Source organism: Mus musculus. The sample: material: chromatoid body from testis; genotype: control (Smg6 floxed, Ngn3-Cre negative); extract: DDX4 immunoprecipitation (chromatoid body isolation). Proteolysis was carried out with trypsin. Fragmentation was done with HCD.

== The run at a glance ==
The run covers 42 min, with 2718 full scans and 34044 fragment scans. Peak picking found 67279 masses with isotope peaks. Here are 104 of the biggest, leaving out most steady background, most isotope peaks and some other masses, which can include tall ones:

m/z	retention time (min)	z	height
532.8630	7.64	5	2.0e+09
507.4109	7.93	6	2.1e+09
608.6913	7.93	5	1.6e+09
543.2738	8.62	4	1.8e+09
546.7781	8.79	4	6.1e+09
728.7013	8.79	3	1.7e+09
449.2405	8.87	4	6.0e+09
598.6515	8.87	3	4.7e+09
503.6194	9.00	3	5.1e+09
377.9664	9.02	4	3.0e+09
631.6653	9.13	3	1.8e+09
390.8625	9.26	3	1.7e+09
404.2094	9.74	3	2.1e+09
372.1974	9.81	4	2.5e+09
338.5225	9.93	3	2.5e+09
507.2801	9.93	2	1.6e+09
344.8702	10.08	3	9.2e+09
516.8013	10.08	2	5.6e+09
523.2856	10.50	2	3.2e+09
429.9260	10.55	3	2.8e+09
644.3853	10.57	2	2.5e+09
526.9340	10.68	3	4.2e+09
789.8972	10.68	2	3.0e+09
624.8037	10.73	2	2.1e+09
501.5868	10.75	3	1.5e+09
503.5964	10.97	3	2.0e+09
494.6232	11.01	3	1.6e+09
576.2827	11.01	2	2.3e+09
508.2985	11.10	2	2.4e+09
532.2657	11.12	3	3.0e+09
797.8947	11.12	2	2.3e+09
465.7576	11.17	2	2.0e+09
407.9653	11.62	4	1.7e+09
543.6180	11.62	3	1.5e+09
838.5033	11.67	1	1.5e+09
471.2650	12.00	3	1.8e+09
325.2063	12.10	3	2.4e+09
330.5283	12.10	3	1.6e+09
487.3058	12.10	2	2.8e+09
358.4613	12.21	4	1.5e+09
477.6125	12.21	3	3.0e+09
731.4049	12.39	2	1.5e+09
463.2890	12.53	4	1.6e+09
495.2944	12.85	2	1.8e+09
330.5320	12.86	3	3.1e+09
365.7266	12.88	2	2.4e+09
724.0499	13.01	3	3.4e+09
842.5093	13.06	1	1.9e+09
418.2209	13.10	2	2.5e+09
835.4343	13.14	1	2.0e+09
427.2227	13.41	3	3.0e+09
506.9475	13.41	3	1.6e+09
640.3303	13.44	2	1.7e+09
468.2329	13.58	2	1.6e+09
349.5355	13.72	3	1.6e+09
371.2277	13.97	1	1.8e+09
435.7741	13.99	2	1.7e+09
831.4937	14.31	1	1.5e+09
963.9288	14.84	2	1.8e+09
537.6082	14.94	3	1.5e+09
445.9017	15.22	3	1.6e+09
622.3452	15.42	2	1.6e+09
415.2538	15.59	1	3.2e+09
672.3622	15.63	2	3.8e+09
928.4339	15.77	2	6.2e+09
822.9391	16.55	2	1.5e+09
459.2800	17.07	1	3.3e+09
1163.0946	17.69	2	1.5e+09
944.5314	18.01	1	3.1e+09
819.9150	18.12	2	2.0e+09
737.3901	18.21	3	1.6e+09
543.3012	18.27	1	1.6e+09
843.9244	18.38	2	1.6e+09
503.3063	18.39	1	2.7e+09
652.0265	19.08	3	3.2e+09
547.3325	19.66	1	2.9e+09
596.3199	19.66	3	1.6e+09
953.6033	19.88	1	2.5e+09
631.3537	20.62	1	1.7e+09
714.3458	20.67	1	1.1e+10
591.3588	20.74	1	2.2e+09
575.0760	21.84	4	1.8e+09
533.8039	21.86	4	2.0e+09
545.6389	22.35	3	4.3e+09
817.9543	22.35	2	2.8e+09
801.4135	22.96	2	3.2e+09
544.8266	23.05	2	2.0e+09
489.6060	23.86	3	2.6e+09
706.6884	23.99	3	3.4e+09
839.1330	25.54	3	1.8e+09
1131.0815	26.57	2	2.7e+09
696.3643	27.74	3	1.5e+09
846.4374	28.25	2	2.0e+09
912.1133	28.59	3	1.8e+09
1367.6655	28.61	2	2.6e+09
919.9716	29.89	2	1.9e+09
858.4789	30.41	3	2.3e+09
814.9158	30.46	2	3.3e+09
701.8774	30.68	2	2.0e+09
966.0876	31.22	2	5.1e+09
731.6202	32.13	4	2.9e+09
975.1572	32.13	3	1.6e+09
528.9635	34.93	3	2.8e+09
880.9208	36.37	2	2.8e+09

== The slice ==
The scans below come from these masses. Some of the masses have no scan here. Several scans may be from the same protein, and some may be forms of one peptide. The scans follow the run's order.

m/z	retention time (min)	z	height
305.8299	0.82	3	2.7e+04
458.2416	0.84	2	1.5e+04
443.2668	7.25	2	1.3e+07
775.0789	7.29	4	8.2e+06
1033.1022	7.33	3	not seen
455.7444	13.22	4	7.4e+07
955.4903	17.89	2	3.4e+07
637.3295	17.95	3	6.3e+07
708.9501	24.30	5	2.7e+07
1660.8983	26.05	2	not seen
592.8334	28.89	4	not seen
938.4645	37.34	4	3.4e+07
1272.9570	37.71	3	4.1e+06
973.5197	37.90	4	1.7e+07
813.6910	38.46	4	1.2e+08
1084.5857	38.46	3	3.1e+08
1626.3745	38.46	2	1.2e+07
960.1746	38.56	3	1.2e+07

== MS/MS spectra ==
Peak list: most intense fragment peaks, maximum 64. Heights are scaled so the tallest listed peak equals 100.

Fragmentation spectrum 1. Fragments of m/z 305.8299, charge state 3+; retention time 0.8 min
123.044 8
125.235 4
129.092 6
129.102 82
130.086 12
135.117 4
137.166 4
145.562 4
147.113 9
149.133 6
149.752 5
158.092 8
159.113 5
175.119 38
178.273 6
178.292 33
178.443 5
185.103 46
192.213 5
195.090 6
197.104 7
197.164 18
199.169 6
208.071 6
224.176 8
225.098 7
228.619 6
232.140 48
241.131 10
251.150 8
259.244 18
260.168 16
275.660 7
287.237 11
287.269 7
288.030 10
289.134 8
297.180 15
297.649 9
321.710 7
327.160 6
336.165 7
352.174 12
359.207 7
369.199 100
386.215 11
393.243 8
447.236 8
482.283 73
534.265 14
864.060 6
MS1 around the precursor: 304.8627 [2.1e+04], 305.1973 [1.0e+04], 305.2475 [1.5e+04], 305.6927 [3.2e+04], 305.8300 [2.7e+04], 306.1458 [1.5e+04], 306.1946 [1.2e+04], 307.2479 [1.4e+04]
Possible peptides:
1. TRTTSHGR (prob. 0.98)
What each peak is: 369.199 is y3; 232.140 is y2; 185.103 is y3(2+); 175.119 is y1; 352.174 is y3-17; 241.131 is b2-17; 158.092 is y1-17; 359.207 is b3; 228.619 is y4(2+)

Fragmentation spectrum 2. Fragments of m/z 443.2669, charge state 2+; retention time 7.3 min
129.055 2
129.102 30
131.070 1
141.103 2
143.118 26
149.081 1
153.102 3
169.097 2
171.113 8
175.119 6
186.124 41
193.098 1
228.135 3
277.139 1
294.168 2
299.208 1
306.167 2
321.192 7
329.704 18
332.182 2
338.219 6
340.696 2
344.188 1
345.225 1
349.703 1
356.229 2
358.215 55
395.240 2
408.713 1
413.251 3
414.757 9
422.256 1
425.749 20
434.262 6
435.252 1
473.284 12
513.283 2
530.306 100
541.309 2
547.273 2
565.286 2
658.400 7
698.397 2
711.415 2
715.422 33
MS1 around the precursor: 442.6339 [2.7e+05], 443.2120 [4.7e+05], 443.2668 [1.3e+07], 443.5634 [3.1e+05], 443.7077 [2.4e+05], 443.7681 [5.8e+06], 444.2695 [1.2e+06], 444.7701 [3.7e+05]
Possible peptides: no reliable match

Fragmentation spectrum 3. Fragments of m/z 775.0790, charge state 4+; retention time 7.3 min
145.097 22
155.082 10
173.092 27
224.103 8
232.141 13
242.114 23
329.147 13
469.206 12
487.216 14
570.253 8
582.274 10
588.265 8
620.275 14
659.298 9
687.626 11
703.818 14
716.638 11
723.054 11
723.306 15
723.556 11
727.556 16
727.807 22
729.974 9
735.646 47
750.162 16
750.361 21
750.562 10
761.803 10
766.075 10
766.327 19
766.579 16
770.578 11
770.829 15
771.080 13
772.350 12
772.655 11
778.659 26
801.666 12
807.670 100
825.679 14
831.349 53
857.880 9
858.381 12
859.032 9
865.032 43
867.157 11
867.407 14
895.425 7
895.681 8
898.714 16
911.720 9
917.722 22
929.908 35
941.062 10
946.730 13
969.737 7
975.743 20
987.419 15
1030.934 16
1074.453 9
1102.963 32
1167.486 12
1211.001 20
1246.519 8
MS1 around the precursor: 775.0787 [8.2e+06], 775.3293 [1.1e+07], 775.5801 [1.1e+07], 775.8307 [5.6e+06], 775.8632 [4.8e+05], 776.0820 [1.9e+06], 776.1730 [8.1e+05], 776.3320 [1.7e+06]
Possible peptides:
1. ATSSGTTASEGSSDGSGNHNEGSTGREGTGEGR (prob. 0.99)
What each peak is: 807.670 is y25(3+); 831.349 is y26(3+); 735.646 is y23(3+); 865.032 is y27(3+); 929.908 is y19(2+); 1102.963 is y23(2+); 173.092 is b2; 778.659 is y24(3+); 242.114 is b3-18; 917.722 is y29(3+); 145.097 is a2; 1211.001 is y25(2+); 975.743 is y31(3+); 898.714 is y28(3+); 1030.934 is y21(2+); 987.419 is y20(2+); 770.829 is prec-17(4+); 620.275 is y19(3+); 703.818 is y14(2+); 487.216 is b6-18; 329.147 is b4-18; 232.141 is y2; 946.730 is y30(3+); 771.080 is prec-17(4+) 13C; 1167.486 is y24(2+); 772.350 is y15(2+); 858.381 is y17(2+) 13C; 687.626 is y21(3+); 716.638 is y22(3+); 770.578 is prec-18(4+); 155.082 is b2-18; 582.274 is y12(2+); 857.880 is y17(2+); 1074.453 is y22(2+); 659.298 is b8-18; 1246.519 is y26(2+); 588.265 is b7-18

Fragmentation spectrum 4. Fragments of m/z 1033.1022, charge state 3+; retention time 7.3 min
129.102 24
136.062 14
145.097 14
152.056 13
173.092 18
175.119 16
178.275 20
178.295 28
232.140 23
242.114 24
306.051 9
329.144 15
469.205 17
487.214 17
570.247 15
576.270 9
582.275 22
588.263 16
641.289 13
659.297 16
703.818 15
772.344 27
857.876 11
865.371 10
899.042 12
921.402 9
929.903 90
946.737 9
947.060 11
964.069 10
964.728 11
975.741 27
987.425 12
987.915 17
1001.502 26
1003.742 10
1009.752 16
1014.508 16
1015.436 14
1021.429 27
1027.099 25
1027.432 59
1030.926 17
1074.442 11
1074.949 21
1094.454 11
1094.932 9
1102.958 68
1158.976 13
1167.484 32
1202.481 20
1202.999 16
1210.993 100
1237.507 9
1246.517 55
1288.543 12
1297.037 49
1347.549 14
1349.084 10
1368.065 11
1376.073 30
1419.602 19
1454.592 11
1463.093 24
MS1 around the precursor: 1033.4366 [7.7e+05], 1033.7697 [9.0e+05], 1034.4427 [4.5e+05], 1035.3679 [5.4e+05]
The same neutral mass as scan 3, in a different charge state and at about the same time. Shared peaks include that scan's y20(2+), y21(2+), y22(2+), y23(2+), y24(2+), y25(2+), y26(2+) and y31(3+).
Possible peptides:
1. ATSSGTTASEGSSDGSGNHNEGSTGREGTGEGR (prob. 0.99)
What each peak is: 1210.993 is y25(2+); 929.903 is y19(2+); 1102.958 is y23(2+); 1027.432 is prec-17(3+); 1246.517 is y26(2+); 1297.037 is y27(2+); 1167.484 is y24(2+); 1376.073 is y29(2+); 772.344 is y15(2+); 975.741 is y31(3+); 1027.099 is prec-18(3+); 1463.093 is y31(2+); 242.114 is b3-18; 232.140 is y2; 582.275 is y12(2+); 1074.949 is y22(2+) 13C; 1202.481 is y25-17(2+); 1419.602 is y30(2+); 173.092 is b2; 1030.926 is y21(2+); 487.214 is b6-18; 659.297 is b8-18; 175.119 is y1; 588.263 is b7-18; 329.144 is b4-18; 703.818 is y14(2+); 1347.549 is y28(2+); 145.097 is a2; 1158.976 is y24-17(2+); 987.425 is y20(2+); 1288.543 is y27-17(2+); 857.876 is y17(2+); 1454.592 is y31-17(2+); 1074.442 is y22(2+); 1094.454 is y23-17(2+); 921.402 is y19-17(2+); 576.270 is y6; 1237.507 is y26-18(2+)

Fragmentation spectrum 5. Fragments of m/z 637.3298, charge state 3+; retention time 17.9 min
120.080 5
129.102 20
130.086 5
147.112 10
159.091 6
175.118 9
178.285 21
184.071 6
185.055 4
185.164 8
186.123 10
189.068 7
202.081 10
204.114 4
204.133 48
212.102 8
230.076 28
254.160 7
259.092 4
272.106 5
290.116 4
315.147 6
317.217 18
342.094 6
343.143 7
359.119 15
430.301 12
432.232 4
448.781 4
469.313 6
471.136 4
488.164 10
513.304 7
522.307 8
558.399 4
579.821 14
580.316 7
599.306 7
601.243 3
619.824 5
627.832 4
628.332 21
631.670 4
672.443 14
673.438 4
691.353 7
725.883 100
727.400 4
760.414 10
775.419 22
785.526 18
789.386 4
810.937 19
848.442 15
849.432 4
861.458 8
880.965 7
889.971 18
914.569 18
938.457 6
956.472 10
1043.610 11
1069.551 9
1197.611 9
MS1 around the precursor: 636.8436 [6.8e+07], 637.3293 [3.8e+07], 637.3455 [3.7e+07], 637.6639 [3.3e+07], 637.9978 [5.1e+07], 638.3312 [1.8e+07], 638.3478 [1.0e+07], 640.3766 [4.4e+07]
Possible peptides:
1. MGTAVPRPPQDMGQLGVR (prob. 0.90)
What each peak is: 725.883 is y13(2+); 775.419 is y14(2+); 810.937 is y15(2+); 889.971 is y17(2+); 760.414 is y7; 1197.611 is y11; 175.118 is y1; 861.458 is y16(2+); 599.306 is y11(2+); 189.068 is b2; 691.353 is internal PRPPQD; 880.965 is y17-18(2+); 343.143 is b4-18; 272.106 is b3-18; 290.116 is b3

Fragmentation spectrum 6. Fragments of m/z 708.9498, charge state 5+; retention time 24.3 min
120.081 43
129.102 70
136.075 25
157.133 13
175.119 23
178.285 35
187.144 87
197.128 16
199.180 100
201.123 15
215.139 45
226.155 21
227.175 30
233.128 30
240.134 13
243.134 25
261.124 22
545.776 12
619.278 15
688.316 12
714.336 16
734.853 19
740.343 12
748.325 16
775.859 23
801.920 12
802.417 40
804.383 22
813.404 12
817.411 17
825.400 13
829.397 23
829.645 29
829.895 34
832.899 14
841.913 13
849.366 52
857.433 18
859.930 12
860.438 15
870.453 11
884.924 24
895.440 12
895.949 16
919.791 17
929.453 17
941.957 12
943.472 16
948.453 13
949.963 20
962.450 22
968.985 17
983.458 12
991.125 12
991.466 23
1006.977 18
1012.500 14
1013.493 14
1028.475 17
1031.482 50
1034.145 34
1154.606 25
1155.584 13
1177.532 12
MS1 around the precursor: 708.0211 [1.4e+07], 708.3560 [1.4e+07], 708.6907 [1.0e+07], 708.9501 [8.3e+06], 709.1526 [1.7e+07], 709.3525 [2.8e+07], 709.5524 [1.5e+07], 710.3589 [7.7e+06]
Possible peptides:
1. LITLEEEMTKYKPESDELTAEKITEFC(+57.02)HR (prob. 0.90)
What each peak is: 199.180 is a2; 849.366 is y6; 1031.482 is y17(2+); 120.081 is imm. F; 1034.145 is y25(3+); 227.175 is b2; 136.075 is imm. Y; 175.119 is y1; 991.466 is y24(3+) 13C; 962.450 is y7; 817.411 is y13(2+); 748.325 is y5; 860.438 is b22(3+); 619.278 is y4; 545.776 is y8(2+); 991.125 is y24(3+)

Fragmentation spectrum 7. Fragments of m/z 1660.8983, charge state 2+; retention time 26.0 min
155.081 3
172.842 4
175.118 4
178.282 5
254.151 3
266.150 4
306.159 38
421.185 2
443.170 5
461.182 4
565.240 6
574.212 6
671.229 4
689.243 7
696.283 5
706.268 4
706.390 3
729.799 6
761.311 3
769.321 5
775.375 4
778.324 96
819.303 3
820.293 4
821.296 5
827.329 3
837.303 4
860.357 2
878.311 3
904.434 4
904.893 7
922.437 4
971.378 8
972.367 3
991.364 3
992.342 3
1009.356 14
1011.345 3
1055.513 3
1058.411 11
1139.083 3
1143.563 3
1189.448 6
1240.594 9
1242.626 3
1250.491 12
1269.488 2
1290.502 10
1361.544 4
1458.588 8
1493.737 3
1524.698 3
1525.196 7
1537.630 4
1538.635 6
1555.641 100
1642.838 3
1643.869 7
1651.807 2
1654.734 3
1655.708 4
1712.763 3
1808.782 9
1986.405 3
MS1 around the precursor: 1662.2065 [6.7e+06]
Possible peptides: no peptide assigned

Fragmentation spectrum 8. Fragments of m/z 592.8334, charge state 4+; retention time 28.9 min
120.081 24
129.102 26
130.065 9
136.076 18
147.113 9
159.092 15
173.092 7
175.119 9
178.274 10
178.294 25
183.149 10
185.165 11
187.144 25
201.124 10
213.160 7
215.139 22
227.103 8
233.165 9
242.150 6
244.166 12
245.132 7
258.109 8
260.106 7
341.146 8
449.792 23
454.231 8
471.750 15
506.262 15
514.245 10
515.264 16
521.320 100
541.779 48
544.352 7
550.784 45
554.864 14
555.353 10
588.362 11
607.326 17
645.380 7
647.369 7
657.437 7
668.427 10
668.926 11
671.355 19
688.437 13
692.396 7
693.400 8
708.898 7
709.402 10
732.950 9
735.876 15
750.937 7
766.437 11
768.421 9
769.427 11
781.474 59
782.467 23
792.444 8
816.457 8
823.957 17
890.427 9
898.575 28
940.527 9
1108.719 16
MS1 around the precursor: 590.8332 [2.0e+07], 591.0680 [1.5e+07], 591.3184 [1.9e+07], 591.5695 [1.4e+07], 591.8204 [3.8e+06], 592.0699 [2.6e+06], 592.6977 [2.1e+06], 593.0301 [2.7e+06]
Possible peptides:
1. HGNLGHVNISAIQEPLAFILPK (prob. 0.90)
What each peak is: 541.779 is b11-18(2+); 550.784 is b11(2+); 898.575 is y8; 129.102 is y1-18; 120.081 is imm. F; 449.792 is y8(2+); 671.355 is b13(2+); 607.326 is b12(2+); 515.264 is b10(2+); 735.876 is b14(2+); 506.262 is b10-18(2+); 471.750 is b9(2+); 688.437 is y6; 244.166 is y2; 147.113 is y1

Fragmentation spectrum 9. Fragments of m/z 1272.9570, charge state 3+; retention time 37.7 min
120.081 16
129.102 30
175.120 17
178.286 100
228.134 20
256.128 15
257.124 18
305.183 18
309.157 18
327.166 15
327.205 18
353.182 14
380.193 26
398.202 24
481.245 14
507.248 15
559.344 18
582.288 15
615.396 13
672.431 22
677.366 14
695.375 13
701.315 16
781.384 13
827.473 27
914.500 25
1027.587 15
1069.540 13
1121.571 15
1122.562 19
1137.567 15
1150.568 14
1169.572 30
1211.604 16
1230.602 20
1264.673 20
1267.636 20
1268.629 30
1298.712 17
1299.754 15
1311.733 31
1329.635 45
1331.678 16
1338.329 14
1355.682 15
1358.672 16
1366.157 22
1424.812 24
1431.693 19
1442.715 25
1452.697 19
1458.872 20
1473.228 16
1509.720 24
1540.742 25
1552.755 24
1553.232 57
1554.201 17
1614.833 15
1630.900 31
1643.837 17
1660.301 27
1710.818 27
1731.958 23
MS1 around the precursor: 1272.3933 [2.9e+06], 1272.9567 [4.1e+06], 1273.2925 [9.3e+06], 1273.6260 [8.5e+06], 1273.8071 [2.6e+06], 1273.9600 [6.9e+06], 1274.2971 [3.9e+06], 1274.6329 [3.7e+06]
Possible peptides:
1. TGPAATTLSDTAAAESLVDSSEVTVIGFFKDVESDSAK (prob. 0.60)
2. other (prob. 0.40)
What each peak is: 1329.635 is y12; 129.102 is y1-18; 380.193 is b5-18; 1442.715 is y13; 1540.742 is b17-18; 1552.755 is y30(2+); 398.202 is b5; 228.134 is a3; 305.183 is y3; 309.157 is b4-18; 1211.604 is b14-18; 120.081 is imm. F; 582.288 is b7-18; 256.128 is b3; 327.166 is b4; 507.248 is y5; 481.245 is b6-18; 695.375 is b8-18

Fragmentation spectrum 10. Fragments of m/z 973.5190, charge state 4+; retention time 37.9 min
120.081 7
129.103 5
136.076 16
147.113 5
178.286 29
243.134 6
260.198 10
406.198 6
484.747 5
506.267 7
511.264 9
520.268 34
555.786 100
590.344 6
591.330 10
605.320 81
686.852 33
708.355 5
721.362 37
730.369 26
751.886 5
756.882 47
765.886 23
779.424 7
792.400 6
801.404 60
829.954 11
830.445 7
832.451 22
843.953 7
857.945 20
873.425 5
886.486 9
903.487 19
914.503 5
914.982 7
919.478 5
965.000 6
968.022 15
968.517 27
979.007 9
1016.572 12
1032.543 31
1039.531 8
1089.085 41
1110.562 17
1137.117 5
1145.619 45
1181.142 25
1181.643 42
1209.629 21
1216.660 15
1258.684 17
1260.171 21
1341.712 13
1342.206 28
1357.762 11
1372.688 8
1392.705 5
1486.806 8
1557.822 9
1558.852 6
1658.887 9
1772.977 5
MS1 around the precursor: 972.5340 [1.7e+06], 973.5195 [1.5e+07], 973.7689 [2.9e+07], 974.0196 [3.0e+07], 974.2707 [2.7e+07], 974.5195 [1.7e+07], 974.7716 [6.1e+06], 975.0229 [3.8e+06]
Possible peptides:
1. TTSHGRVGATAAVYSAAILEYLTAEVLELAGNASKDLK (prob. 0.99)
What each peak is: 555.786 is b12(2+); 605.320 is b13(2+); 801.404 is b17(2+); 756.882 is b16-18(2+); 1145.619 is y11; 1181.643 is a13; 1089.085 is y20(2+); 721.362 is b7-18; 520.268 is b11(2+); 686.852 is b14(2+); 1032.543 is y19(2+); 1342.206 is y25(2+) 13C; 968.517 is y18(2+) 13C; 730.369 is b15(2+); 1181.142 is y22(2+); 765.886 is b16(2+); 832.451 is y8; 1209.629 is b13; 1260.171 is y24(2+); 857.945 is b18(2+); 903.487 is y9; 1110.562 is b12; 1258.684 is y12; 136.076 is imm. Y; 1216.660 is y23(2+); 968.022 is y18(2+); 1341.712 is y25(2+); 1016.572 is y10; 1357.762 is y13; 829.954 is y16(2+); 260.198 is y2; 591.330 is y17(3+); 511.264 is b11-18(2+); 886.486 is y17(2+); 979.007 is b20(2+); 1658.887 is y16; 1557.822 is y15; 1486.806 is y14; 1039.531 is b11; 1372.688 is b14; 779.424 is y15(2+); 406.198 is internal LEY; 590.344 is y5; 792.400 is b17-18(2+); 243.134 is internal LE; 484.747 is b10(2+); 147.113 is y1; 1137.117 is y21-17(2+); 129.103 is y1-18

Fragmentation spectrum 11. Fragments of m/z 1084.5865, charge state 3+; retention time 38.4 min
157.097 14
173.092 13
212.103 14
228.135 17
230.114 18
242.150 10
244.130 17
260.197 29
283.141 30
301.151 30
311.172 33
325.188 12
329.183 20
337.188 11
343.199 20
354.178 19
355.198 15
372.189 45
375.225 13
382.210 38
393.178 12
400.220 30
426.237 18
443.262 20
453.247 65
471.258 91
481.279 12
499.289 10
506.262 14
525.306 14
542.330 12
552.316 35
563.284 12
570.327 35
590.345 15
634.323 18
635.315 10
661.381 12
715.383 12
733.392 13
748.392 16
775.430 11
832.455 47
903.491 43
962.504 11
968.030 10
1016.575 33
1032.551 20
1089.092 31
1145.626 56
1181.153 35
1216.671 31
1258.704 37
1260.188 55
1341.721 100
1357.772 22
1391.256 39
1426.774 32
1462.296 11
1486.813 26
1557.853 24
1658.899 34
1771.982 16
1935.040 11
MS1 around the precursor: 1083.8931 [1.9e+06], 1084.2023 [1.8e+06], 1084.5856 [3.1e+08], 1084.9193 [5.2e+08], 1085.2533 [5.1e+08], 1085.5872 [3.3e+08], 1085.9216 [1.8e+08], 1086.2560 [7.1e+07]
Relative to scan 10, this peptide measures about 639.31 Da lighter. Shared peaks include that scan's y16, y18(2+), y19(2+), y20(2+), y22(2+), y23(2+), y24(2+) and y25(2+). Moved by the same mass: that scan's b11 to 400.220 (b5 here), b12 to 471.258 (b6 here), b13 to 570.327 (b7 here), b14 to 733.392 (b8 here).
Possible peptides:
1. VGATAAVYSAAILEYLTAEVLELAGNASKDLK (prob. 0.99)
What each peak is: 1341.721 is y25(2+); 471.258 is b6; 453.247 is b6-18; 1145.626 is y11; 1260.188 is y24(2+); 832.455 is y8; 903.491 is y9; 1391.256 is y26(2+); 382.210 is b5-18; 1258.704 is y12; 570.327 is b7; 1181.153 is y22(2+); 552.316 is b7-18; 1658.899 is y16; 1016.575 is y10; 311.172 is b4-18; 1426.774 is y27(2+); 1089.092 is y20(2+); 1216.671 is y23(2+); 301.151 is internal GATA; 400.220 is b5; 260.197 is y2; 1486.813 is y14; 1557.853 is y15; 1357.772 is y13; 443.262 is a6; 343.199 is internal TAAV; 329.183 is b4; 1032.551 is y19(2+); 230.114 is internal GAT; 244.130 is internal KD; 228.135 is b3; 1771.982 is y17; 212.103 is internal GAT-18; 157.097 is b2; 375.225 is y3; 173.092 is internal AT; 733.392 is b8; 542.330 is a7; 715.383 is b8-18; 393.178 is internal YSAA; 775.430 is y7; 1462.296 is y28(2+); 1935.040 is y18; 962.504 is b11; 968.030 is y18(2+); 242.150 is internal AAV

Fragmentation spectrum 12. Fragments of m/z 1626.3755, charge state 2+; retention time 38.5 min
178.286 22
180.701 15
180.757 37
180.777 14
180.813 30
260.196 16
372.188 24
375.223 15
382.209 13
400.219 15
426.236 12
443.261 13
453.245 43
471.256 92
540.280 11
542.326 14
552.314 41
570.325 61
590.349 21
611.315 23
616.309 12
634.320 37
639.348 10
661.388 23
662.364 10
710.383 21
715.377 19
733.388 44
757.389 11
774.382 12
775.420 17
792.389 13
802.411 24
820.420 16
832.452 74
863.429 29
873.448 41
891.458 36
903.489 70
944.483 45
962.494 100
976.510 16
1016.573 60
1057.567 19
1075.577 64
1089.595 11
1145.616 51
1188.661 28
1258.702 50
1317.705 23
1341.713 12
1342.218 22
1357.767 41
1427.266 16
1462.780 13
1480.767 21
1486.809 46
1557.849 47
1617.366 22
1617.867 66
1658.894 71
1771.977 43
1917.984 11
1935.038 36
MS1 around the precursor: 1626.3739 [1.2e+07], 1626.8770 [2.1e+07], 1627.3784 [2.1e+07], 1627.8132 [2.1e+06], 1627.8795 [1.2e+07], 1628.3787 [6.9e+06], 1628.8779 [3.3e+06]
The same neutral mass as scan 11, at another charge and at about the same time. The peaks in common include that scan's y12, y13, y14, y15, y16, y17, y18 and y25(2+).
Possible peptides:
1. VGATAAVYSAAILEYLTAEVLELAGNASKDLK (prob. 0.98)
What each peak is: 962.494 is b11; 471.256 is b6; 832.452 is y8; 1658.894 is y16; 903.489 is y9; 1617.867 is prec-17(2+); 1075.577 is b12; 570.325 is b7; 1016.573 is y10; 1145.616 is y11; 1258.702 is y12; 1557.849 is y15; 1486.809 is y14; 944.483 is b11-18; 733.388 is b8; 1771.977 is y17; 453.245 is b6-18; 873.448 is b10-18; 552.314 is b7-18; 1357.767 is y13; 1935.038 is y18; 891.458 is b10; 1188.661 is b13; 802.411 is b9-18; 661.388 is y6; 1317.705 is b14; 1617.366 is prec-18(2+); 1342.218 is y25(2+) 13C; 1480.767 is b15; 590.349 is y5; 1057.567 is b12-18; 715.377 is b8-18; 820.420 is b9; 260.196 is y2; 375.223 is y3; 400.219 is b5; 542.326 is a7; 443.261 is a6; 382.209 is b5-18; 1341.713 is y25(2+)

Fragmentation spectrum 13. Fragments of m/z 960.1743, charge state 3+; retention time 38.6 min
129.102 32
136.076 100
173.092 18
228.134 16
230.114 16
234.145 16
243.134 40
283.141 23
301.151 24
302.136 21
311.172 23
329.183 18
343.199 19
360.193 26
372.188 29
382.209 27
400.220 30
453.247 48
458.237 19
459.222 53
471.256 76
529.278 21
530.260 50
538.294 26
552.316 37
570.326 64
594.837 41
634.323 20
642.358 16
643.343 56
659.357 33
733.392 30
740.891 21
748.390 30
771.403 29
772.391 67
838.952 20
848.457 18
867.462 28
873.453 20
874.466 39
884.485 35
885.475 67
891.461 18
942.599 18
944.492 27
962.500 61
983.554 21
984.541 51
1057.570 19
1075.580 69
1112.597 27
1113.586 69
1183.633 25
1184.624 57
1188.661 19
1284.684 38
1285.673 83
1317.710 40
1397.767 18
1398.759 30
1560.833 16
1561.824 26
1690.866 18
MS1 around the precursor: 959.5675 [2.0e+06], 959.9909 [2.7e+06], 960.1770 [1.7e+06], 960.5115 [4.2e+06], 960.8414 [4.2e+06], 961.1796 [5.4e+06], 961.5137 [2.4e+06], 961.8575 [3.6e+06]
Relative to scan 12, this peptide measures about 373.24 Da lighter. Shared peaks include scan 12's b6, b7, b8, b10, b11, b12, b13 and b14. Moved by the same mass: that scan's y8 to 459.222 (y5 here), y9 to 530.260 (y6 here), y10 to 643.343 (y7 here), y11 to 772.391 (y8 here), y12 to 885.475 (y9 here).
Possible peptides:
1. VGATAAVYSAAILEYLTAEVLELAGN(-17.03)ASK (prob. 0.70)
2. other (prob. 0.30)
What each peak is: 136.076 is imm. Y; 1285.673 is y13; 471.256 is b6; 1113.586 is y11; 1075.580 is b12; 772.391 is y8; 885.475 is y9; 570.326 is b7; 962.500 is b11; 1184.624 is y12; 643.343 is y7; 459.222 is y5; 984.541 is y10; 530.260 is y6; 453.247 is b6-18; 243.134 is internal LE; 1317.710 is b14; 552.316 is b7-18; 129.102 is a2; 1398.759 is y14; 400.220 is b5; 733.392 is b8; 867.462 is y9-18; 382.209 is b5-18; 944.492 is b11-18; 1561.824 is y15; 301.151 is internal GATA; 311.172 is b4-18; 302.136 is internal TAE; 873.453 is b10-18; 1057.570 is b12-18; 343.199 is internal TAAV; 1188.661 is b13; 173.092 is internal AT; 891.461 is b10; 1690.866 is y16; 329.183 is b4; 230.114 is y5(2+); 228.134 is b3; 234.145 is y2

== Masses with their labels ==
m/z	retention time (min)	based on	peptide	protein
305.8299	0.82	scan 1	TRTTSHGR	H2az2
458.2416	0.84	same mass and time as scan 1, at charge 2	TRTTSHGR	H2az2
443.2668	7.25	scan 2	unassigned	-
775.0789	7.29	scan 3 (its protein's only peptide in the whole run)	ATSSGTTASEGSSDGSGNHNEGSTGREGTGEGR	Tnrc6c (rests on one peptide)
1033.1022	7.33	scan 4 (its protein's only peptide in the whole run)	ATSSGTTASEGSSDGSGNHNEGSTGREGTGEGR	Tnrc6c (rests on one peptide)
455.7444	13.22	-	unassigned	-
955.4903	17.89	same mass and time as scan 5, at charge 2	MGTAVPRPPQDMGQLGVR	Sf3b2
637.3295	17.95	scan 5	MGTAVPRPPQDMGQLGVR	Sf3b2
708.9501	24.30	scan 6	LITLEEEMTKYKPESDELTAEKITEFC(+57.02)HR	P4hb
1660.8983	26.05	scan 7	unassigned	-
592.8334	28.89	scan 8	HGNLGHVNISAIQEPLAFILPK	Cog8
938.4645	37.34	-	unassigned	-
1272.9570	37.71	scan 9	TGPAATTLSDTAAAESLVDSSEVTVIGFFKDVESDSAK (uncertain)	P4hb, if the peptide is right
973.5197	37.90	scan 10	TTSHGRVGATAAVYSAAILEYLTAEVLELAGNASKDLK	H2az2 (or a close relative)
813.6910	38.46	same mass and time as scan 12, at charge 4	VGATAAVYSAAILEYLTAEVLELAGNASKDLK	H2az2 (or a close relative)
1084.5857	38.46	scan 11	VGATAAVYSAAILEYLTAEVLELAGNASKDLK	H2az2 (or a close relative)
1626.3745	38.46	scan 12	VGATAAVYSAAILEYLTAEVLELAGNASKDLK	H2az2 (or a close relative)
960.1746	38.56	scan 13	VGATAAVYSAAILEYLTAEVLELAGN(-17.03)ASK (uncertain)	H2az2 (or a close relative), if the peptide is right

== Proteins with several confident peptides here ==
- Scans 1, 10, 11 and 12: 3 peptides of Histone H2A.V (H2az2, Q3THW5). These scans cover residues 39-78 of its 128 residues. 2 of the peptides could also come from a close relative. Scan 13 may belong here too.